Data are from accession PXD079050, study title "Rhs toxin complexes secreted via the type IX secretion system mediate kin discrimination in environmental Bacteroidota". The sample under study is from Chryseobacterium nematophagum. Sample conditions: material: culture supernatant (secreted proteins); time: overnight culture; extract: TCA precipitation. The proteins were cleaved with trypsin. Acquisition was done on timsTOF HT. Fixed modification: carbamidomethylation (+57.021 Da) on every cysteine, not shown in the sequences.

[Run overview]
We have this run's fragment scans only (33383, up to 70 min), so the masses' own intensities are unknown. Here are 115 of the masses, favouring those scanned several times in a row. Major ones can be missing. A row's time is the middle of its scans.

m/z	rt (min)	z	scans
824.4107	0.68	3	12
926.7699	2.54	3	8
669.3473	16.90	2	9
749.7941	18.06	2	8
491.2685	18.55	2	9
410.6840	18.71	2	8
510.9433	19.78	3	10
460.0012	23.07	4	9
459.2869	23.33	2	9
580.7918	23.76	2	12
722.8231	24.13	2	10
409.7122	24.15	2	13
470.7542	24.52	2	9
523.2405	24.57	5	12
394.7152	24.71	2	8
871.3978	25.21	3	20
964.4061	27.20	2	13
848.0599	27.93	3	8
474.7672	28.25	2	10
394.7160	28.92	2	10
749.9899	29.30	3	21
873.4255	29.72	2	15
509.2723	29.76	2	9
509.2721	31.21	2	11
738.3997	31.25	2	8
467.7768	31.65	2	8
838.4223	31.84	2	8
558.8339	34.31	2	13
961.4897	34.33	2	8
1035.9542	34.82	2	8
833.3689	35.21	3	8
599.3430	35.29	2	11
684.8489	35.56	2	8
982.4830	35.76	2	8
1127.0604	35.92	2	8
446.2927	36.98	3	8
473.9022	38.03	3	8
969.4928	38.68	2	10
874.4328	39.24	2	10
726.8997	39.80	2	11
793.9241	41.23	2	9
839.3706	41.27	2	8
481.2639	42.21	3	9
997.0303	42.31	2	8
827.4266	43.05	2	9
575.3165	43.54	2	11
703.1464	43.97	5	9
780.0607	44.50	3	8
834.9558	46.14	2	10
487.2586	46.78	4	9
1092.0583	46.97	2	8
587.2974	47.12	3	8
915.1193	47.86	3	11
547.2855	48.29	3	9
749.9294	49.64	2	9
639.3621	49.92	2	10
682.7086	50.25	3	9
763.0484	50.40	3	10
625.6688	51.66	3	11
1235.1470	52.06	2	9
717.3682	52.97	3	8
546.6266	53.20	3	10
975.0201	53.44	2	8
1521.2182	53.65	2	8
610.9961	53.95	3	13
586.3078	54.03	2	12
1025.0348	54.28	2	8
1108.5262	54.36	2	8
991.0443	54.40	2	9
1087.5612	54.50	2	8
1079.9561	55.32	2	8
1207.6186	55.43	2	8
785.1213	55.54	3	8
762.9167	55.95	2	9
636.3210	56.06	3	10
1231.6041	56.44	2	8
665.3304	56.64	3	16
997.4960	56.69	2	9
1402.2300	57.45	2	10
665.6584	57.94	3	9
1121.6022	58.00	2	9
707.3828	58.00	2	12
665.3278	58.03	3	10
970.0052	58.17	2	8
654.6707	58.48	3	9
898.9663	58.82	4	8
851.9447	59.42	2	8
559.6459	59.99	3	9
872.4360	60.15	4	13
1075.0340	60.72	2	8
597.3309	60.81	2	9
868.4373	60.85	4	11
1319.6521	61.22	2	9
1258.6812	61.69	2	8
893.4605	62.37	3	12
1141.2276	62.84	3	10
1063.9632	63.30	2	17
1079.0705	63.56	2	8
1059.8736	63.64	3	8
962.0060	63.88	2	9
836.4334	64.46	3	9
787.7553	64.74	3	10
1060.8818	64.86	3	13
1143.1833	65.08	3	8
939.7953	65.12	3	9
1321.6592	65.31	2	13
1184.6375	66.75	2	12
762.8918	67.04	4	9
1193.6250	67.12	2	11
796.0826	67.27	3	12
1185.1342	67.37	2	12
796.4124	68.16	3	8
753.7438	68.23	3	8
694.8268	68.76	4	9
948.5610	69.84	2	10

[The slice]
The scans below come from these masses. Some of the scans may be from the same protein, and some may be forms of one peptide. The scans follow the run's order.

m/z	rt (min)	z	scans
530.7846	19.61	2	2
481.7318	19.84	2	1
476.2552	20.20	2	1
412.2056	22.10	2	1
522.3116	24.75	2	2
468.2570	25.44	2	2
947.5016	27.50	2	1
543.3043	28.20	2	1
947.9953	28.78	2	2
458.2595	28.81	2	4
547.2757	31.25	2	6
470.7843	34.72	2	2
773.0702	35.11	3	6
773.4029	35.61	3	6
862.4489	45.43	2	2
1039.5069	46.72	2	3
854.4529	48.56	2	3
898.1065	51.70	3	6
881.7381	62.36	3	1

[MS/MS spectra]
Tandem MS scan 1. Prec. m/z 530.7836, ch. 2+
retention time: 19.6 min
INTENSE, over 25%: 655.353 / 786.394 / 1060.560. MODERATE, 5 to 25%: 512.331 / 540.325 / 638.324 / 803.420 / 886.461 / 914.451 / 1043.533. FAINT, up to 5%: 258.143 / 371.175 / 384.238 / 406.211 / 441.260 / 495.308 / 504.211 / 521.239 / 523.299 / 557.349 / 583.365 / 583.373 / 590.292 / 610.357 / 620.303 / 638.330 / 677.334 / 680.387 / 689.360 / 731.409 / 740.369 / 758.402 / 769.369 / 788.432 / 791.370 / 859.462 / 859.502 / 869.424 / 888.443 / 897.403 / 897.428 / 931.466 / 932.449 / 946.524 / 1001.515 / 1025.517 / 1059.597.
Potential peptides:
1. RLNGVDMQK (confident, 99%)
Fragment assignments: b6 = 655.353 | p = 1060.560 | b7 = 786.394 | b8 = 914.451 | a8 = 886.461 | b5 = 540.325 | b6-NH3 = 638.324 | a5 = 512.331 | y3 = 406.211 | a7 = 758.402 | b4 = 441.260 | y2-NH3 = 258.143 | y4 = 521.239 | b7-NH3 = 769.369 | b5-NH3 = 523.299 | y4-NH3 = 504.211 | b3 = 384.238 | b8-NH3 = 897.428 | y6 = 677.334 | y7 = 791.370 | y5 = 620.303

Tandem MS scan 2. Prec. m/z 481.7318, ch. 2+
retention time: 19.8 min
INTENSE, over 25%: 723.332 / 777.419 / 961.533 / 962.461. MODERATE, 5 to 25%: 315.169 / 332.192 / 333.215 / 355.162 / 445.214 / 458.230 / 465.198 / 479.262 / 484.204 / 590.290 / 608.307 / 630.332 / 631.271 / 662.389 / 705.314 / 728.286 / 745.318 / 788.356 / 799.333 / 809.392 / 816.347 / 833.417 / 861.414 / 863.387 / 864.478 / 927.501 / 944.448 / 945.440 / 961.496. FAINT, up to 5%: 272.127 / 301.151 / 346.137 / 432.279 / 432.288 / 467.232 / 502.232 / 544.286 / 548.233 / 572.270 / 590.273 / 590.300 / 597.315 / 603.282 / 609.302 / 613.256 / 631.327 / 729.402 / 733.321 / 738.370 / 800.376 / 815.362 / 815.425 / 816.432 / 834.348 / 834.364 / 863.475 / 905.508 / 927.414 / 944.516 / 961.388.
Potential peptides:
1. [Gln->pyro-Glu]-QKDEFNAK (confident, 99%)
Fragment assignments: p = 962.461 | y6 = 723.332 | y4 = 479.262 | b4 = 484.204 | y5 = 608.307 | y3 = 332.192 | b3 = 355.162 | b6 = 745.318 | y6-H2O = 705.314 | y5-H2O = 590.290 | b7 = 816.347 | b5 = 631.271 | b6-NH3 = 728.286 | a7 = 788.356 | y3-NH3 = 315.169 | y7-H2O = 833.417 | b7-NH3 = 799.333 | a5 = 603.282 | b5-H2O = 613.256

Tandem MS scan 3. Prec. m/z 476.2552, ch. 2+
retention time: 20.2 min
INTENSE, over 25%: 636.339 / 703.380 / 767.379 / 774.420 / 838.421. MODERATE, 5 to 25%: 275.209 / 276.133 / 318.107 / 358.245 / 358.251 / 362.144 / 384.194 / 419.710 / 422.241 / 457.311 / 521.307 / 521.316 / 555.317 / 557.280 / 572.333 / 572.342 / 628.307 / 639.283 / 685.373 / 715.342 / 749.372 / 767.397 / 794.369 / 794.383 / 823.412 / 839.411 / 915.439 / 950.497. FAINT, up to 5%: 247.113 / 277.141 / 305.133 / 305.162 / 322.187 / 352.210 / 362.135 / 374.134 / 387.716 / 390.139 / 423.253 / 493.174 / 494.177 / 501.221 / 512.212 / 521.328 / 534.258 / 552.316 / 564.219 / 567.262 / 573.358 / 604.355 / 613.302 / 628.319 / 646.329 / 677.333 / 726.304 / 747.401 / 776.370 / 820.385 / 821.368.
Potential peptides:
1. LAMDVM[Oxidation]KK (confident, 99%)
Fragment assignments: y6 = 767.379 | y7-CH4SO = 774.420 | y5 = 636.339 | y6-CH4SO = 703.380 | y7 = 838.421 | y5-CH4SO = 572.342 | y3 = 422.241 | y4-CH4SO = 457.311 | y4 = 521.316 | y6^2 = 384.194 | y6-H2O = 749.372 | y7^2 = 419.710 | y3-CH4SO = 358.245 | y2 = 275.209 | y7-CH4SO^2 = 387.716 | b6-CH4SO = 613.302

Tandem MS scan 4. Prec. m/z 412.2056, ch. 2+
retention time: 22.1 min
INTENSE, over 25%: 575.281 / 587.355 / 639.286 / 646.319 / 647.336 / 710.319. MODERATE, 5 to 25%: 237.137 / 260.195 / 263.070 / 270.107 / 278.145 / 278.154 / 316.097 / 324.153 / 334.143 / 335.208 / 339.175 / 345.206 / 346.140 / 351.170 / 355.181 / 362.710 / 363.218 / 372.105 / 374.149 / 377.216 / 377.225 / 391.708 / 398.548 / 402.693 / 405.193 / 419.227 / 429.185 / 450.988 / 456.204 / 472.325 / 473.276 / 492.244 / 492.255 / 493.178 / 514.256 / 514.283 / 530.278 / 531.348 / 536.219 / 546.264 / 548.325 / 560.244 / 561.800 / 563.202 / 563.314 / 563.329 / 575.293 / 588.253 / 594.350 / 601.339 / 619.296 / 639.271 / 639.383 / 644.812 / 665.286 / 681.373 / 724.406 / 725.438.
Potential peptides:
1. LAM[Oxidation]DVMK (confident, 99%)
Fragment assignments: y6 = 710.319 | y5 = 639.286 | y3 = 377.225 | b5 = 546.264 | y4 = 492.244 | y2 = 278.154 | int M[Oxidation]DVM = 493.178 | b4-H2O = 429.185

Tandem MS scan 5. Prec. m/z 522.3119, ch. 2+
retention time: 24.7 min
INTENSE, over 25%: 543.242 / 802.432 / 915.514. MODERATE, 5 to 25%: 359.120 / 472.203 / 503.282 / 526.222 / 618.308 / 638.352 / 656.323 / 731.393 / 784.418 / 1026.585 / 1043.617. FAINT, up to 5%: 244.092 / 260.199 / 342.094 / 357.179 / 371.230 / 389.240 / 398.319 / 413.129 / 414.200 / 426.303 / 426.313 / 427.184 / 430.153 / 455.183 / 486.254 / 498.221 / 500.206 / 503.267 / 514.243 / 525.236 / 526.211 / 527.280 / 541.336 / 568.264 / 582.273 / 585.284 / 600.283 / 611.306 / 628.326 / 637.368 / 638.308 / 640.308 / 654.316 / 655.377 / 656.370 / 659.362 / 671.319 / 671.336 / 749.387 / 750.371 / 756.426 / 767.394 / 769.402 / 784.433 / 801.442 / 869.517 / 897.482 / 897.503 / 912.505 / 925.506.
Potential peptides:
1. KIAIDNEIK (confident, 99%)
Fragment assignments: y7 = 802.432 | y8 = 915.514 | y6 = 731.393 | y5 = 618.308 | y4 = 503.282 | b7 = 784.418 | int DNE = 359.120 | int IDNE = 472.203 | b6-NH3 = 638.352 | b7-NH3 = 767.394 | int AIDN = 414.200 | a7 = 756.426 | b6 = 655.377 | b5 = 541.336 | y2 = 260.199 | int NE = 244.092 | y3 = 389.240 | b8 = 897.503 | b4 = 426.303 | y3-H2O = 371.230 | b6-H2O = 637.368 | int NEI = 357.179 | y4-NH3 = 486.254

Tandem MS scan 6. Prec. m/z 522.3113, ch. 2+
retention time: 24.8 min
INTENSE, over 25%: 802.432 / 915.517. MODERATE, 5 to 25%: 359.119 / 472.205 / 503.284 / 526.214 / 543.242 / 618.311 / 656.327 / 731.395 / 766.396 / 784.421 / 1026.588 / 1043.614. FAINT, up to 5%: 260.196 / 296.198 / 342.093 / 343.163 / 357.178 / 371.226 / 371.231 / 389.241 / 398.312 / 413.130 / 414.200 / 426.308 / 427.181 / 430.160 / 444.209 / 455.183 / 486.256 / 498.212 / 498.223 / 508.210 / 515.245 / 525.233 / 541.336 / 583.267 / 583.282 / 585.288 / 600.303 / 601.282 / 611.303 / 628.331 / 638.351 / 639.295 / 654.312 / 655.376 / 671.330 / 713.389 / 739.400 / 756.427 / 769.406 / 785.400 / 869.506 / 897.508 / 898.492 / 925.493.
The same precursor as scan 5 and at about the same time. Recurring here: scan 5's b8, y2, y3, y4, y5, y6, y7 and y8.
Potential peptides:
1. KIAIDNEIK (confident, 99%)
Fragment assignments: y7 = 802.432 | y8 = 915.517 | y6 = 731.395 | p = 1043.614 | y5 = 618.311 | y4 = 503.284 | b7 = 784.421 | int DNE = 359.119 | int IDNE = 472.205 | b6 = 655.376 | b5 = 541.336 | a7 = 756.427 | b6-NH3 = 638.351 | y2 = 260.196 | y8-NH3 = 898.492 | int AIDN = 414.200 | b8 = 897.508 | y7-NH3 = 785.400 | y5-NH3 = 601.282 | b4 = 426.308 | a8 = 869.506 | y4-NH3 = 486.256 | y3 = 389.241 | int IDN = 343.163 | y3-H2O = 371.231 | y5-H2O = 600.303 | b3-NH3 = 296.198 | int NEI = 357.178 | a4 = 398.312 | y6-H2O = 713.389

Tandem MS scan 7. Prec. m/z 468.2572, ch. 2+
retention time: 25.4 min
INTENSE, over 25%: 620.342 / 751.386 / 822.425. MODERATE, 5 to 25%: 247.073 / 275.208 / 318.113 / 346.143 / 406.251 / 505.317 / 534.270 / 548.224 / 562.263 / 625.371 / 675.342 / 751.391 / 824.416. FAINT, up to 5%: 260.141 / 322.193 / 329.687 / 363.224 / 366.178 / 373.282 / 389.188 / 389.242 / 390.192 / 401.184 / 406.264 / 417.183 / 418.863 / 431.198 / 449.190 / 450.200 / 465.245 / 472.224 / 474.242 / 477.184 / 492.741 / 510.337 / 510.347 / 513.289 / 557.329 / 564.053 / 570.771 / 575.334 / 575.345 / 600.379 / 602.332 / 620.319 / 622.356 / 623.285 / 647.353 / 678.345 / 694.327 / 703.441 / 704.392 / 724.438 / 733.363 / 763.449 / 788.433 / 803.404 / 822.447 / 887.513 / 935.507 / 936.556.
Against scan 3, this peptide measures about 16.00 Da lighter. Recurring here: that scan's y2. Shifted by that mass: scan 3's y3 to 406.251, y4 to 505.317, y5 to 620.342, y6 to 751.386, y7 to 822.425.
Potential peptides:
1. LAMDVMKK (confident, 99%)
Fragment assignments: y6 = 751.386 | y7 = 822.425 | y5 = 620.342 | y4 = 505.317 | y3 = 406.251 | int MDV = 346.143 | y2 = 275.208 | int MD = 247.073 | int AMD = 318.113 | int AMDV = 417.183 | p = 935.507 | int MDVM = 477.184 | b4 = 431.198 | y5-H2O = 602.332 | int DVMK = 474.242 | int MK = 260.141

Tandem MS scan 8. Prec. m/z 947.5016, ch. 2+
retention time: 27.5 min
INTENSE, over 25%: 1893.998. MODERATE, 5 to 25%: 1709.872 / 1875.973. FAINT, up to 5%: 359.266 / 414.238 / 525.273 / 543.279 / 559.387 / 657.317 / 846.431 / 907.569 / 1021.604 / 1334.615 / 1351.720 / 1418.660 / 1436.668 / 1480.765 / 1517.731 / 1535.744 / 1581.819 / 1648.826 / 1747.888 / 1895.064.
Potential peptides:
1. AIQTENSENGKYTVIVK (confident, 99%)
Fragment assignments: p = 1893.998 | y15 = 1709.872 | y14 = 1581.819 | b14-H2O = 1517.731 | b15 = 1648.826 | b14 = 1535.744 | y15-H2O^2 = 846.431 | b13 = 1436.668 | y3 = 359.266 | b13-H2O = 1418.660 | b6 = 657.317 | b4 = 414.238 | b16 = 1747.888 | b5 = 543.279 | y9 = 1021.604 | y13 = 1480.765 | y5 = 559.387 | b5-H2O = 525.273 | y8 = 907.569 | y12 = 1351.720

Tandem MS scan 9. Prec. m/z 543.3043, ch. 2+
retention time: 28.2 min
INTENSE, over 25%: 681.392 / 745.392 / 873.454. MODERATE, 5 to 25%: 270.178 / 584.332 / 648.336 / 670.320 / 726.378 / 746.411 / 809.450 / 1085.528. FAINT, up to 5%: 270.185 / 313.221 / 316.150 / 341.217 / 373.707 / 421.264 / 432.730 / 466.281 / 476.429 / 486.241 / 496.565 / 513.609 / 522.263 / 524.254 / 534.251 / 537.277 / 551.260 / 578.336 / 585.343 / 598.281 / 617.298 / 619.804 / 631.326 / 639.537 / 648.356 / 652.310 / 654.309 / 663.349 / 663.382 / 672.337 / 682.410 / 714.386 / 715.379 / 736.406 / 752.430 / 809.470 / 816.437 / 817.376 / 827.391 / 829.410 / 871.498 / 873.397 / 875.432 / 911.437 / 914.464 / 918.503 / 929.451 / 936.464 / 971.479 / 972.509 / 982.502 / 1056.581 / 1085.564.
Potential peptides:
1. LVGAPPM[Oxidation]SLGK (confident, 99%)
Fragment assignments: y7 = 745.392 | y9 = 873.454 | y7-CH4SO = 681.392 | y9-CH4SO = 809.450 | y6 = 648.336 | b3 = 270.178 | a4 = 313.221 | b4 = 341.217 | y10 = 972.509 | y8 = 816.437 | y5-NH3 = 534.251 | y8-CH4SO = 752.430

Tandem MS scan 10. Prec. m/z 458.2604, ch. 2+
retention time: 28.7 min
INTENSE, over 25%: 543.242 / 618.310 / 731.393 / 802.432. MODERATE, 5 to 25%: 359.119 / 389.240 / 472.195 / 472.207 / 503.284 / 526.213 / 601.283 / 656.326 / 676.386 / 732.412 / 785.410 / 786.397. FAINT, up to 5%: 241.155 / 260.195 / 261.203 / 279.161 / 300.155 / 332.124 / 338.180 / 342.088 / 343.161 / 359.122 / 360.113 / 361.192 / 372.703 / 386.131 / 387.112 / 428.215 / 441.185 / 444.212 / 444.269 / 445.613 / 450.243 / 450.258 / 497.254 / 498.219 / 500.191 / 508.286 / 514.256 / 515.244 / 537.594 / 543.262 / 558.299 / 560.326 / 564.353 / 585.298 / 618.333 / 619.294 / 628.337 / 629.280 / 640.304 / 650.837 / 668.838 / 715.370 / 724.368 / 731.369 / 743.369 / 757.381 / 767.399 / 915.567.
Compared with scan 6, this peptide measures about 128.10 Da lighter. The peaks in common include scan 6's y2, y3, y4, y5, y6 and y7. Shifted by that mass: that scan's b7 to 656.326 (b6 here).
Potential peptides:
1. IAIDNEIK (confident, 98%)
Fragment assignments: y7 = 802.432 | y6 = 731.393 | y5 = 618.310 | y4 = 503.284 | int IDNE = 472.207 | int DNE = 359.119 | y3 = 389.240 | y5-NH3 = 601.283 | b6 = 656.326 | y7-NH3 = 785.410 | int AID = 300.155 | y2 = 260.195 | int IDN = 343.161

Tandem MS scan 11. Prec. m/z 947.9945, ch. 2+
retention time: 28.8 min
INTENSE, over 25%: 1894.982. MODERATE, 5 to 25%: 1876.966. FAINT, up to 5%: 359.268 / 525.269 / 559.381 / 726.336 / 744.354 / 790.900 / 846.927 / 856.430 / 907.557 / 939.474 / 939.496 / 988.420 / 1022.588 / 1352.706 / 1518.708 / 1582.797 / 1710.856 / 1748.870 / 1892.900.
Against scan 8, the neutral mass is about 0.99 Da heavier. The peaks in common include scan 8's y3, y5 and y8. Shifted by that mass: that scan's b16 to 1748.870, y9 to 1022.588, y12 to 1352.706, y14 to 1582.797, y15 to 1710.856.
Potential peptides:
1. AIQTENSEN[Deamidated]GKYTVIVK (confident, 99%)
Fragment assignments: p = 1894.982 | y15 = 1710.856 | y9 = 1022.588 | y14 = 1582.797 | y8 = 907.557 | y15-H2O^2 = 846.927 | y12 = 1352.706 | b9 = 988.420 | p-NH3^2 = 939.474 | b14-H2O = 1518.708 | y5 = 559.381 | b16 = 1748.870 | b5-H2O = 525.269 | y3 = 359.268 | b7 = 744.354 | b7-H2O = 726.336

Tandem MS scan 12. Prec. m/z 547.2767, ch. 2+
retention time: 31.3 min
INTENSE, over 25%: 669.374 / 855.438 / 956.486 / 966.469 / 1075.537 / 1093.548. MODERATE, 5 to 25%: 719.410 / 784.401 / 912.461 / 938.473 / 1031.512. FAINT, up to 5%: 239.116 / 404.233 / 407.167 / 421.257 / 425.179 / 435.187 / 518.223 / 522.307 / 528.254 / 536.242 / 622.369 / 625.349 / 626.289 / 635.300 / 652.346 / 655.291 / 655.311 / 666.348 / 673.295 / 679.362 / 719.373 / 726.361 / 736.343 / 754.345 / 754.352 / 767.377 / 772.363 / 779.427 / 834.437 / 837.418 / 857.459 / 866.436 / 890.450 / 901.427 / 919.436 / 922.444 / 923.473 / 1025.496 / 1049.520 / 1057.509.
Potential peptides:
1. HTADFTVFR (confident, 99%)
Fragment assignments: y8 = 956.486 | y7 = 855.438 | p = 1093.548 | y5 = 669.374 | y6 = 784.401 | y8-H2O = 938.473 | y4 = 522.307 | b7 = 772.363 | b6 = 673.295 | b7-H2O = 754.352 | b8-H2O = 901.427 | b2 = 239.116 | b8 = 919.436 | b4-H2O = 407.167 | b6-H2O = 655.291 | b4 = 425.179 | y5-NH3 = 652.346 | y3 = 421.257 | int TADF = 435.187 | y6-NH3 = 767.377 | y3-NH3 = 404.233

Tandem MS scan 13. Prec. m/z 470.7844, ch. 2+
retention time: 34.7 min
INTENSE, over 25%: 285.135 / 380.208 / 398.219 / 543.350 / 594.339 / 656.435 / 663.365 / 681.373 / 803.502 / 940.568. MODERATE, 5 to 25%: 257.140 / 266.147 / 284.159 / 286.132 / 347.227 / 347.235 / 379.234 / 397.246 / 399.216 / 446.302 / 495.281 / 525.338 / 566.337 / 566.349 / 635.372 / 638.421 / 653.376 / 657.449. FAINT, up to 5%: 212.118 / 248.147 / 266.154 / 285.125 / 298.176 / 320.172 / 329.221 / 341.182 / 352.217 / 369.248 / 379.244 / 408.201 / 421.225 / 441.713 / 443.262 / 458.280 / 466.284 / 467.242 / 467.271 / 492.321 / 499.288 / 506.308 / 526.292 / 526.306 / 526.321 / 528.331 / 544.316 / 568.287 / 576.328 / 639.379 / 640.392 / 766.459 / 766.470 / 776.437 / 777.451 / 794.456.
Potential peptides:
1. HFLPVSLK (confident, 99%)
Fragment assignments: y5 = 543.350 | b3-H2O = 380.208 | b3 = 398.219 | y7 = 803.502 | b5 = 594.339 | p = 940.568 | b2 = 285.135 | y6 = 656.435 | b6-H2O = 663.365 | b6 = 681.373 | y3 = 347.227 | a2 = 257.140 | a6 = 653.376 | int PVS = 284.159 | int LPVS = 397.246 | y6-H2O = 638.421 | a5 = 566.349 | y5-H2O = 525.338 | y3-H2O = 329.221 | a7 = 766.459 | b5-H2O = 576.328 | y5-NH3 = 526.321 | b7 = 794.456

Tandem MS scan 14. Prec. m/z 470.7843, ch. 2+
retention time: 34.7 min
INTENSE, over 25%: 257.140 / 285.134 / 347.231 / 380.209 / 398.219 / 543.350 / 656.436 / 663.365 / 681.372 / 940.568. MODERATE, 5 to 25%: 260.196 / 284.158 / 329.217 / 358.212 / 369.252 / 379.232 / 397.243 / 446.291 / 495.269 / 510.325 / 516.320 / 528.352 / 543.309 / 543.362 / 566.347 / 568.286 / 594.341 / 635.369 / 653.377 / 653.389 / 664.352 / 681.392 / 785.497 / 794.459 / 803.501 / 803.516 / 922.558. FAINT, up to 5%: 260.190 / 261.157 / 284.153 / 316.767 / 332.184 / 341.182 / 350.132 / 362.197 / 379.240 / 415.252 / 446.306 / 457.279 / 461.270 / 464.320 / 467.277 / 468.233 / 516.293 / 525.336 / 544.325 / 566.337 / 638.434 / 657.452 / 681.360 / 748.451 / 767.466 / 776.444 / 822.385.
The same precursor as scan 13 and at about the same time. Recurring here: scan 13's b3, b5, b6, b7, y3, y5, y6 and y7.
Potential peptides:
1. HFLPVSLK (confident, 99%)
Fragment assignments: b3-H2O = 380.209 | y5 = 543.350 | b3 = 398.219 | y6 = 656.436 | b6-H2O = 663.365 | b2 = 285.134 | b6 = 681.372 | p = 940.568 | y3 = 347.231 | a2 = 257.140 | b5 = 594.341 | int LPVS = 397.243 | y7 = 803.501 | a6 = 653.377 | int FLP = 358.212 | int PVS = 284.158 | y2 = 260.196 | b7 = 794.459 | b4 = 495.269 | a5 = 566.347 | y4 = 446.291 | y3-H2O = 329.217 | y7-H2O = 785.497 | a4 = 467.277 | b7-H2O = 776.444 | b6-H2O^2 = 332.184 | int FLPV = 457.279 | int FL = 261.157 | y5-H2O = 525.336

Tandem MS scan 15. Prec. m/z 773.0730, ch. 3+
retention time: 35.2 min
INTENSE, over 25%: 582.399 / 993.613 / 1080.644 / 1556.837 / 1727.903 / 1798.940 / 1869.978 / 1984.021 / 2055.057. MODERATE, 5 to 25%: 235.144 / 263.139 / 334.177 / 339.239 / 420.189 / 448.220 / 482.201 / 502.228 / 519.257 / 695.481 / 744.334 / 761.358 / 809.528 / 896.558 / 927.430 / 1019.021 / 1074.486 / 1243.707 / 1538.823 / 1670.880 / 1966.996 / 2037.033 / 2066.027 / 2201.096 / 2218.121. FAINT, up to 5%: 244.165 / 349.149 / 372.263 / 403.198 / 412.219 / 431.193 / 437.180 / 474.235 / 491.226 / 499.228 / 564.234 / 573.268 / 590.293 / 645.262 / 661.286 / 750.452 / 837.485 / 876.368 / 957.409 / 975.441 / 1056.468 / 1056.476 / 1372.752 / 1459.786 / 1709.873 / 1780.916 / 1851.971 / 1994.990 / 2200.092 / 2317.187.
Potential peptides:
1. VYANAAGNPSEYSPSNIPLKPK (confident, 99%)
Fragment assignments: y20 = 2055.057 | y9 = 993.613 | y14 = 1556.837 | y5 = 582.399 | y17 = 1798.940 | y19 = 1984.021 | y16 = 1727.903 | y10 = 1080.644 | y18 = 1869.978 | y11 = 1243.707 | y21 = 2218.121 | y20-H2O = 2037.033 | b8 = 761.358 | b8-NH3 = 744.334 | int PLK = 339.239 | y15 = 1670.880 | b2 = 263.139 | b5 = 519.257 | a2 = 235.144 | y19-NH3 = 1966.996 | y21-NH3 = 2201.096 | b3 = 334.177 | int YANA = 420.189 | b11 = 1074.486 | b5-NH3 = 502.228 | y8 = 896.558 | b10-H2O = 927.430 | y6 = 695.481 | y20-H2O^2 = 1019.021 | y14-H2O = 1538.823 | y7 = 809.528 | b4 = 448.220 | b6 = 590.293 | y3 = 372.263 | y12 = 1372.752 | y17-H2O = 1780.916 | b6-NH3 = 573.268 | y13 = 1459.786 | int PSEYS = 564.234 | y21-H2O = 2200.092 | y2 = 244.165 | int PSEYSP = 661.286 | int YAN = 349.149 | p = 2317.187 | int PSNI = 412.219 | b4-NH3 = 431.193 | y18-H2O = 1851.971 | b11-H2O = 1056.476

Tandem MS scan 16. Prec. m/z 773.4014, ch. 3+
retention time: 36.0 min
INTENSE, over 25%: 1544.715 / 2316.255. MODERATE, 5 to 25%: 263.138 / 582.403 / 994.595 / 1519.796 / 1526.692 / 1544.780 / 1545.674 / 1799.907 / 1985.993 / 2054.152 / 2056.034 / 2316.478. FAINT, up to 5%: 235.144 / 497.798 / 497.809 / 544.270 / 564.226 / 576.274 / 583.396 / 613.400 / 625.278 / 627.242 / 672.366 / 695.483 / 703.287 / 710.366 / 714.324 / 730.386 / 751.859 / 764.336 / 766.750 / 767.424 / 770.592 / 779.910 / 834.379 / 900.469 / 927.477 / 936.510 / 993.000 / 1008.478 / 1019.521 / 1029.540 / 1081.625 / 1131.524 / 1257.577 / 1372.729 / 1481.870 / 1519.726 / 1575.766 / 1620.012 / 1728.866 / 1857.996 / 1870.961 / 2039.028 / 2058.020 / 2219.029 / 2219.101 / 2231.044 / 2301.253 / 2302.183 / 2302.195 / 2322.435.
Compared with scan 15, this peptide measures about 0.99 Da heavier. Recurring here: scan 15's b2, y5 and y6. Shifted by that mass: that scan's y9 to 994.595, y10 to 1081.625, y16 to 1728.866, y17 to 1799.907, y18 to 1870.961.
Potential peptides:
1. VYANAAGNPSEYSPSN[Deamidated]IPLKPK (fairly confident, 85%)
Fragment assignments: y20 = 2056.034 | y9 = 994.595 | y5 = 582.403 | y17 = 1799.907 | b2 = 263.138 | y18 = 1870.961 | y6 = 695.483 | y21 = 2219.101 | y20-NH3 = 2039.028 | y10 = 1081.625 | y20-H2O^2 = 1019.521 | int PSEYS = 564.226 | y17^2 = 900.469 | y9^2 = 497.798 | y16 = 1728.866 | a2 = 235.144 | y18-NH3^2 = 927.477 | b20-NH3 = 2058.020 | y19^2 = 993.000

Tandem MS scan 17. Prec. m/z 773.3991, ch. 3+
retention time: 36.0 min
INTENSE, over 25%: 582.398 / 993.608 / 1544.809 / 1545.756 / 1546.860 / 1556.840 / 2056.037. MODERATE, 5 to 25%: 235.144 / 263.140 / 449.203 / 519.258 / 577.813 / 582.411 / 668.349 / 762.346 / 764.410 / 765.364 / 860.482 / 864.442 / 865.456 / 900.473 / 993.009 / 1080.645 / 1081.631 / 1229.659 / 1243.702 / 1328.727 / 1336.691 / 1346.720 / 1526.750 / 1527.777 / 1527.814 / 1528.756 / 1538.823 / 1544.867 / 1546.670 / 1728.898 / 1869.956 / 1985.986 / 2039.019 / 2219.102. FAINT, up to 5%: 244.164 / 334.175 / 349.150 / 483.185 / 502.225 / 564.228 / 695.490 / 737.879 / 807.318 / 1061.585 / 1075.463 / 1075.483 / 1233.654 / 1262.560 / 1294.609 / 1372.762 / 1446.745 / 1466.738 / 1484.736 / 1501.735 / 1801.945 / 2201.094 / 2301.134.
Same precursor as scan 16 and at about the same time. A modification may sit on another residue here, which would move the fragments between the two sites. The peaks in common include scan 16's b2, y5, y6, y16, y17^2, y19^2, y20 and y21.
Potential peptides:
1. VYANAAGN[Deamidated]PSEYSPSNIPLKPK (fairly confident, 95%)
Fragment assignments: y14 = 1556.840 | y20 = 2056.037 | y5 = 582.398 | y9 = 993.608 | y10 = 1080.645 | y16 = 1728.898 | y21 = 2219.102 | y17^2 = 900.473 | b5 = 519.258 | y11 = 1243.702 | y19^2 = 993.009 | b2 = 263.140 | y14-H2O = 1538.823 | b8 = 762.346 | y20-NH3 = 2039.019 | a2 = 235.144 | b11 = 1075.463 | int PSEYS = 564.228 | y12 = 1372.762 | y6 = 695.490 | y21-H2O = 2201.094 | int YAN = 349.150 | b3 = 334.175 | y2 = 244.164 | b5-NH3 = 502.225

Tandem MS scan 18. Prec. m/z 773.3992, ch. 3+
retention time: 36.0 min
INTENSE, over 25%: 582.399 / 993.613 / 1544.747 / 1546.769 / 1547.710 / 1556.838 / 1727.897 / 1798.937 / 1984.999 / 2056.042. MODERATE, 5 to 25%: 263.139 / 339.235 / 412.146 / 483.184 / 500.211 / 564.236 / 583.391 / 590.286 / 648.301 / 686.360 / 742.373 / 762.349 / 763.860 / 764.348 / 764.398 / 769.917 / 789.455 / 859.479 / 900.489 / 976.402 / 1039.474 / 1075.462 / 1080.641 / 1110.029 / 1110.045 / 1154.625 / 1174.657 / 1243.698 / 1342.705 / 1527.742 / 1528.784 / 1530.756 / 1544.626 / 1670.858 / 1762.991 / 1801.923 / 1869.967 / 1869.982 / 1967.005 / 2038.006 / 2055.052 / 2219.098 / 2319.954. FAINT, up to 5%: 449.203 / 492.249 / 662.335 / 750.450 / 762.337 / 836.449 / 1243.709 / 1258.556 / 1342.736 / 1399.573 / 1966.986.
Same precursor as scan 17 and at about the same time. A modification may sit on another residue here, which would move the fragments between the two sites. Recurring here: that scan's b11, y5, y9, y10, y11, y14, y20 and y21.
Potential peptides:
1. VYAN[Deamidated]AAGNPSEYSPSNIPLKPK (fairly confident, 95%)
Fragment assignments: y20 = 2056.042 | y14 = 1556.838 | y5 = 582.399 | y9 = 993.613 | y19 = 1984.999 | y17 = 1798.937 | y16 = 1727.897 | y10 = 1080.641 | y21 = 2219.098 | y18 = 1869.967 | y20-H2O = 2038.006 | y21^2 = 1110.045 | b2 = 263.139 | b11 = 1075.462 | b7 = 648.301 | y15 = 1670.858 | y14-H2O^2 = 769.917 | b8 = 762.337 | b4 = 449.203 | y19^3 = 662.335 | y11 = 1243.709 | y19-H2O = 1966.986

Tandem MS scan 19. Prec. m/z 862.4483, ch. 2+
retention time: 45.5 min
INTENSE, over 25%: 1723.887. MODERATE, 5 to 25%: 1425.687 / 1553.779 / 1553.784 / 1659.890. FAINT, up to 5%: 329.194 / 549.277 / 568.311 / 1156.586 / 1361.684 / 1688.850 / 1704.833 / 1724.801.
Potential peptides:
1. GIKPGDFSM[Oxidation]ILGYPGR (fairly confident, 90%)
Fragment assignments: p = 1723.887 | y13 = 1425.687 | y14 = 1553.779 | y13-CH4SO = 1361.684 | y5 = 549.277 | y10 = 1156.586 | y3 = 329.194 | b6 = 568.311

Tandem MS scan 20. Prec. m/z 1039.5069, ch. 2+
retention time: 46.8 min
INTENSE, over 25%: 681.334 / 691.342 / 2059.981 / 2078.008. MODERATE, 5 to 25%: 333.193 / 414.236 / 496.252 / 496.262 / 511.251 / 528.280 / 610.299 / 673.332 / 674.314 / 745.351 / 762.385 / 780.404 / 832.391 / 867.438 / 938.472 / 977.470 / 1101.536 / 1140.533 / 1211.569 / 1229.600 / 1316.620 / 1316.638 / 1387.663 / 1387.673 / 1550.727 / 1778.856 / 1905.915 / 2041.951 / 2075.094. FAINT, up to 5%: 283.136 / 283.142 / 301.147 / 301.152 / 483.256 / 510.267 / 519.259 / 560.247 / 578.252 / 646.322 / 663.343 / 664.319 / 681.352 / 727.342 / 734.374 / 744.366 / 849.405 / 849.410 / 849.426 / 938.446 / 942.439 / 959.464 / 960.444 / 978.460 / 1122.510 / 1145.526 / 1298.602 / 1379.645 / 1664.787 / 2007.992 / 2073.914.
Potential peptides:
1. ATQLNYASQYASVANYWK (confident, 99%)
Fragment assignments: p = 2078.008 | y5 = 681.334 | b6 = 691.342 | y7 = 867.438 | y4 = 610.299 | y8 = 938.472 | b7 = 762.385 | y9 = 1101.536 | b6-NH3 = 674.314 | b7-NH3 = 745.351 | y16 = 1905.915 | b4 = 414.236 | y6 = 780.404 | b5 = 528.280 | y10 = 1229.600 | y12 = 1387.663 | b5-NH3 = 511.251 | b8-NH3 = 832.391 | y11 = 1316.620 | b11 = 1211.569 | y2 = 333.193 | b6-H2O = 673.332 | b10 = 1140.533 | y3 = 496.252 | y13 = 1550.727 | b9 = 977.470 | b3 = 301.152 | b7-H2O = 744.366 | a6 = 663.343 | b12 = 1298.602 | b8 = 849.410 | y14 = 1664.787 | b3-H2O = 283.142 | b9-NH3 = 960.444 | b9-H2O = 959.464 | int QLNY = 519.259 | y7-H2O = 849.426 | b5-H2O = 510.267

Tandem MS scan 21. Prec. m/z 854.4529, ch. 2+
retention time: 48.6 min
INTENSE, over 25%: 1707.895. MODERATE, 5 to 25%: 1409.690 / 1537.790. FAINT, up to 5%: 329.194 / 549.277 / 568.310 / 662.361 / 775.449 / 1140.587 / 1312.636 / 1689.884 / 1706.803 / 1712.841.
Against scan 19, this peptide measures about 15.99 Da lighter. Shared peaks include that scan's b6, y3 and y5. Moved by the same mass: scan 19's y10 to 1140.587, y13 to 1409.690, y14 to 1537.790.
Potential peptides:
1. GIKPGDFSMILGYPGR (confident, 99%)
Fragment assignments: p = 1707.895 | y13 = 1409.690 | y14 = 1537.790 | b6 = 568.310 | y10 = 1140.587 | y6 = 662.361 | y5 = 549.277 | y7 = 775.449 | y3 = 329.194 | y12 = 1312.636

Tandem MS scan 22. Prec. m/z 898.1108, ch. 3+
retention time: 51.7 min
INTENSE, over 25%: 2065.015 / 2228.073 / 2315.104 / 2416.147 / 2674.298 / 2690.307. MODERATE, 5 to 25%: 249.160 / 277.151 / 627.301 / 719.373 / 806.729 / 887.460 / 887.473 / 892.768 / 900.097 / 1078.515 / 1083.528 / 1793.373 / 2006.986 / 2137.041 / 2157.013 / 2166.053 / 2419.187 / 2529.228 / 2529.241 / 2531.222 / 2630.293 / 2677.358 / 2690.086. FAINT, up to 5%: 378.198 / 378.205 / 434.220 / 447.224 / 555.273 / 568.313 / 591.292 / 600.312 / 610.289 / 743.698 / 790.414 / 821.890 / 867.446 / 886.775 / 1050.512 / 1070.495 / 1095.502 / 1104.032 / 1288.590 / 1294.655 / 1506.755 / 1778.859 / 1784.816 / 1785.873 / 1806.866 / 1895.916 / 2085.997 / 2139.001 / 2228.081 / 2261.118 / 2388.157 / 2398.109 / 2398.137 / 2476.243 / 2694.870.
Potential peptides:
1. YLTSYGIEQMVNKDYPAWVEASK (confident, 99%)
Fragment assignments: y21 = 2416.147 | y18 = 2065.015 | y19 = 2228.073 | y20 = 2315.104 | y8 = 887.460 | y22 = 2529.228 | a2 = 249.160 | y6 = 719.373 | b2 = 277.151 | y21-H2O = 2398.137 | b20 = 2388.157 | b5-H2O = 610.289 | b4-H2O = 447.224 | b3 = 378.205 | y9 = 1050.512 | y13 = 1506.755 | b14^2 = 821.890 | y7 = 790.414 | y4 = 434.220

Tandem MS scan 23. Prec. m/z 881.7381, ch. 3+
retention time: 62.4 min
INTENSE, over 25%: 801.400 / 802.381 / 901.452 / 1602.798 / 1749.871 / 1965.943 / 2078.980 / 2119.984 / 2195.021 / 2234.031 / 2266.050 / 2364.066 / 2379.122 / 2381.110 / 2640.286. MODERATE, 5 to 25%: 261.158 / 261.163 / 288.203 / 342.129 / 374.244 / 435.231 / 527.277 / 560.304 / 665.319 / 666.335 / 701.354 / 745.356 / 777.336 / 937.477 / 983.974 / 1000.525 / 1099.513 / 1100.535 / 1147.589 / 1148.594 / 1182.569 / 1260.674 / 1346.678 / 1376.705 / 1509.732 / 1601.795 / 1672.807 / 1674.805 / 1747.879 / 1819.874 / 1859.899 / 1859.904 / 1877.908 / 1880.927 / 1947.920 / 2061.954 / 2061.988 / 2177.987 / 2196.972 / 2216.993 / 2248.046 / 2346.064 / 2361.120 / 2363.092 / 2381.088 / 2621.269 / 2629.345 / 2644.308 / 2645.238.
Potential peptides:
1. DFFNGNEFYYFVYQDYKDIR (confident, 99%)
Fragment assignments: y16 = 2119.984 | y18-NH3 = 2364.066 | y17 = 2234.031 | y13 = 1819.874 | y8 = 1100.535 | y12 = 1672.807 | y11 = 1509.732 | y17-NH3 = 2216.993 | y18-H2O = 2363.092 | y18 = 2381.088 | y7 = 937.477 | y2 = 288.203 | y10 = 1346.678

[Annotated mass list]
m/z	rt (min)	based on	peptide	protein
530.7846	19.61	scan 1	RLNGVDMQK	Dipeptidyl-peptidase (A0A3M7LFP6)
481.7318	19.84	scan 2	[Gln->pyro-Glu]-QKDEFNAK	Dipeptidyl-peptidase (A0A3M7LFP6)
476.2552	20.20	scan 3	LAMDVM[Oxidation]KK	Dipeptidyl-peptidase (A0A3M7LFP6)
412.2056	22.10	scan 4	LAM[Oxidation]DVMK	Dipeptidyl-peptidase (A0A3M7LFP6)
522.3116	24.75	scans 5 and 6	KIAIDNEIK	Dipeptidyl-peptidase (A0A3M7LFP6)
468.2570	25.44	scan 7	LAMDVMKK	Dipeptidyl-peptidase (A0A3M7LFP6)
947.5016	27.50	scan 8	AIQTENSENGKYTVIVK	Dipeptidyl-peptidase (A0A3M7LFP6)
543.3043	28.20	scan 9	LVGAPPM[Oxidation]SLGK	Dipeptidyl-peptidase (A0A3M7LFP6)
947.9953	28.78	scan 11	AIQTENSEN[Deamidated]GKYTVIVK	Dipeptidyl-peptidase (A0A3M7LFP6)
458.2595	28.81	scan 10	IAIDNEIK	Dipeptidyl-peptidase (A0A3M7LFP6)
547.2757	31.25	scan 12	HTADFTVFR	Dipeptidyl-peptidase (A0A3M7LFP6)
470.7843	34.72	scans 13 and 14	HFLPVSLK	Dipeptidyl-peptidase (A0A3M7LFP6)
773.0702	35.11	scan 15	VYANAAGNPSEYSPSNIPLKPK	Dipeptidyl-peptidase (A0A3M7LFP6)
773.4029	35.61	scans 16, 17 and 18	VYAN[Deamidated]AAGNPSEYSPSNIPLKPK	Dipeptidyl-peptidase (A0A3M7LFP6)
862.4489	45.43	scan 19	GIKPGDFSM[Oxidation]ILGYPGR	Dipeptidyl-peptidase (A0A3M7LFP6)
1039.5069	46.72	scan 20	ATQLNYASQYASVANYWK	Dipeptidyl-peptidase (A0A3M7LFP6)
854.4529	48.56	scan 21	GIKPGDFSMILGYPGR	Dipeptidyl-peptidase (A0A3M7LFP6)
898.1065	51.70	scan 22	YLTSYGIEQMVNKDYPAWVEASK	Dipeptidyl-peptidase (A0A3M7LFP6)
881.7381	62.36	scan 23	DFFNGNEFYYFVYQDYKDIR	Dipeptidyl-peptidase (A0A3M7LFP6)

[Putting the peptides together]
- Scans 1, 2, 3, 4, 5, 6, 7, 8, 9, 10, 11, 12, 13, 14, 15, 16, 17, 18, 19, 20, 21, 22 and 23: 15 peptides of Dipeptidyl-peptidase (D1632_02590, A0A3M7LFP6). These scans cover residues 31-39, 110-117, 148-204, 217-271, 275-305 and 312-329 of its 733 residues.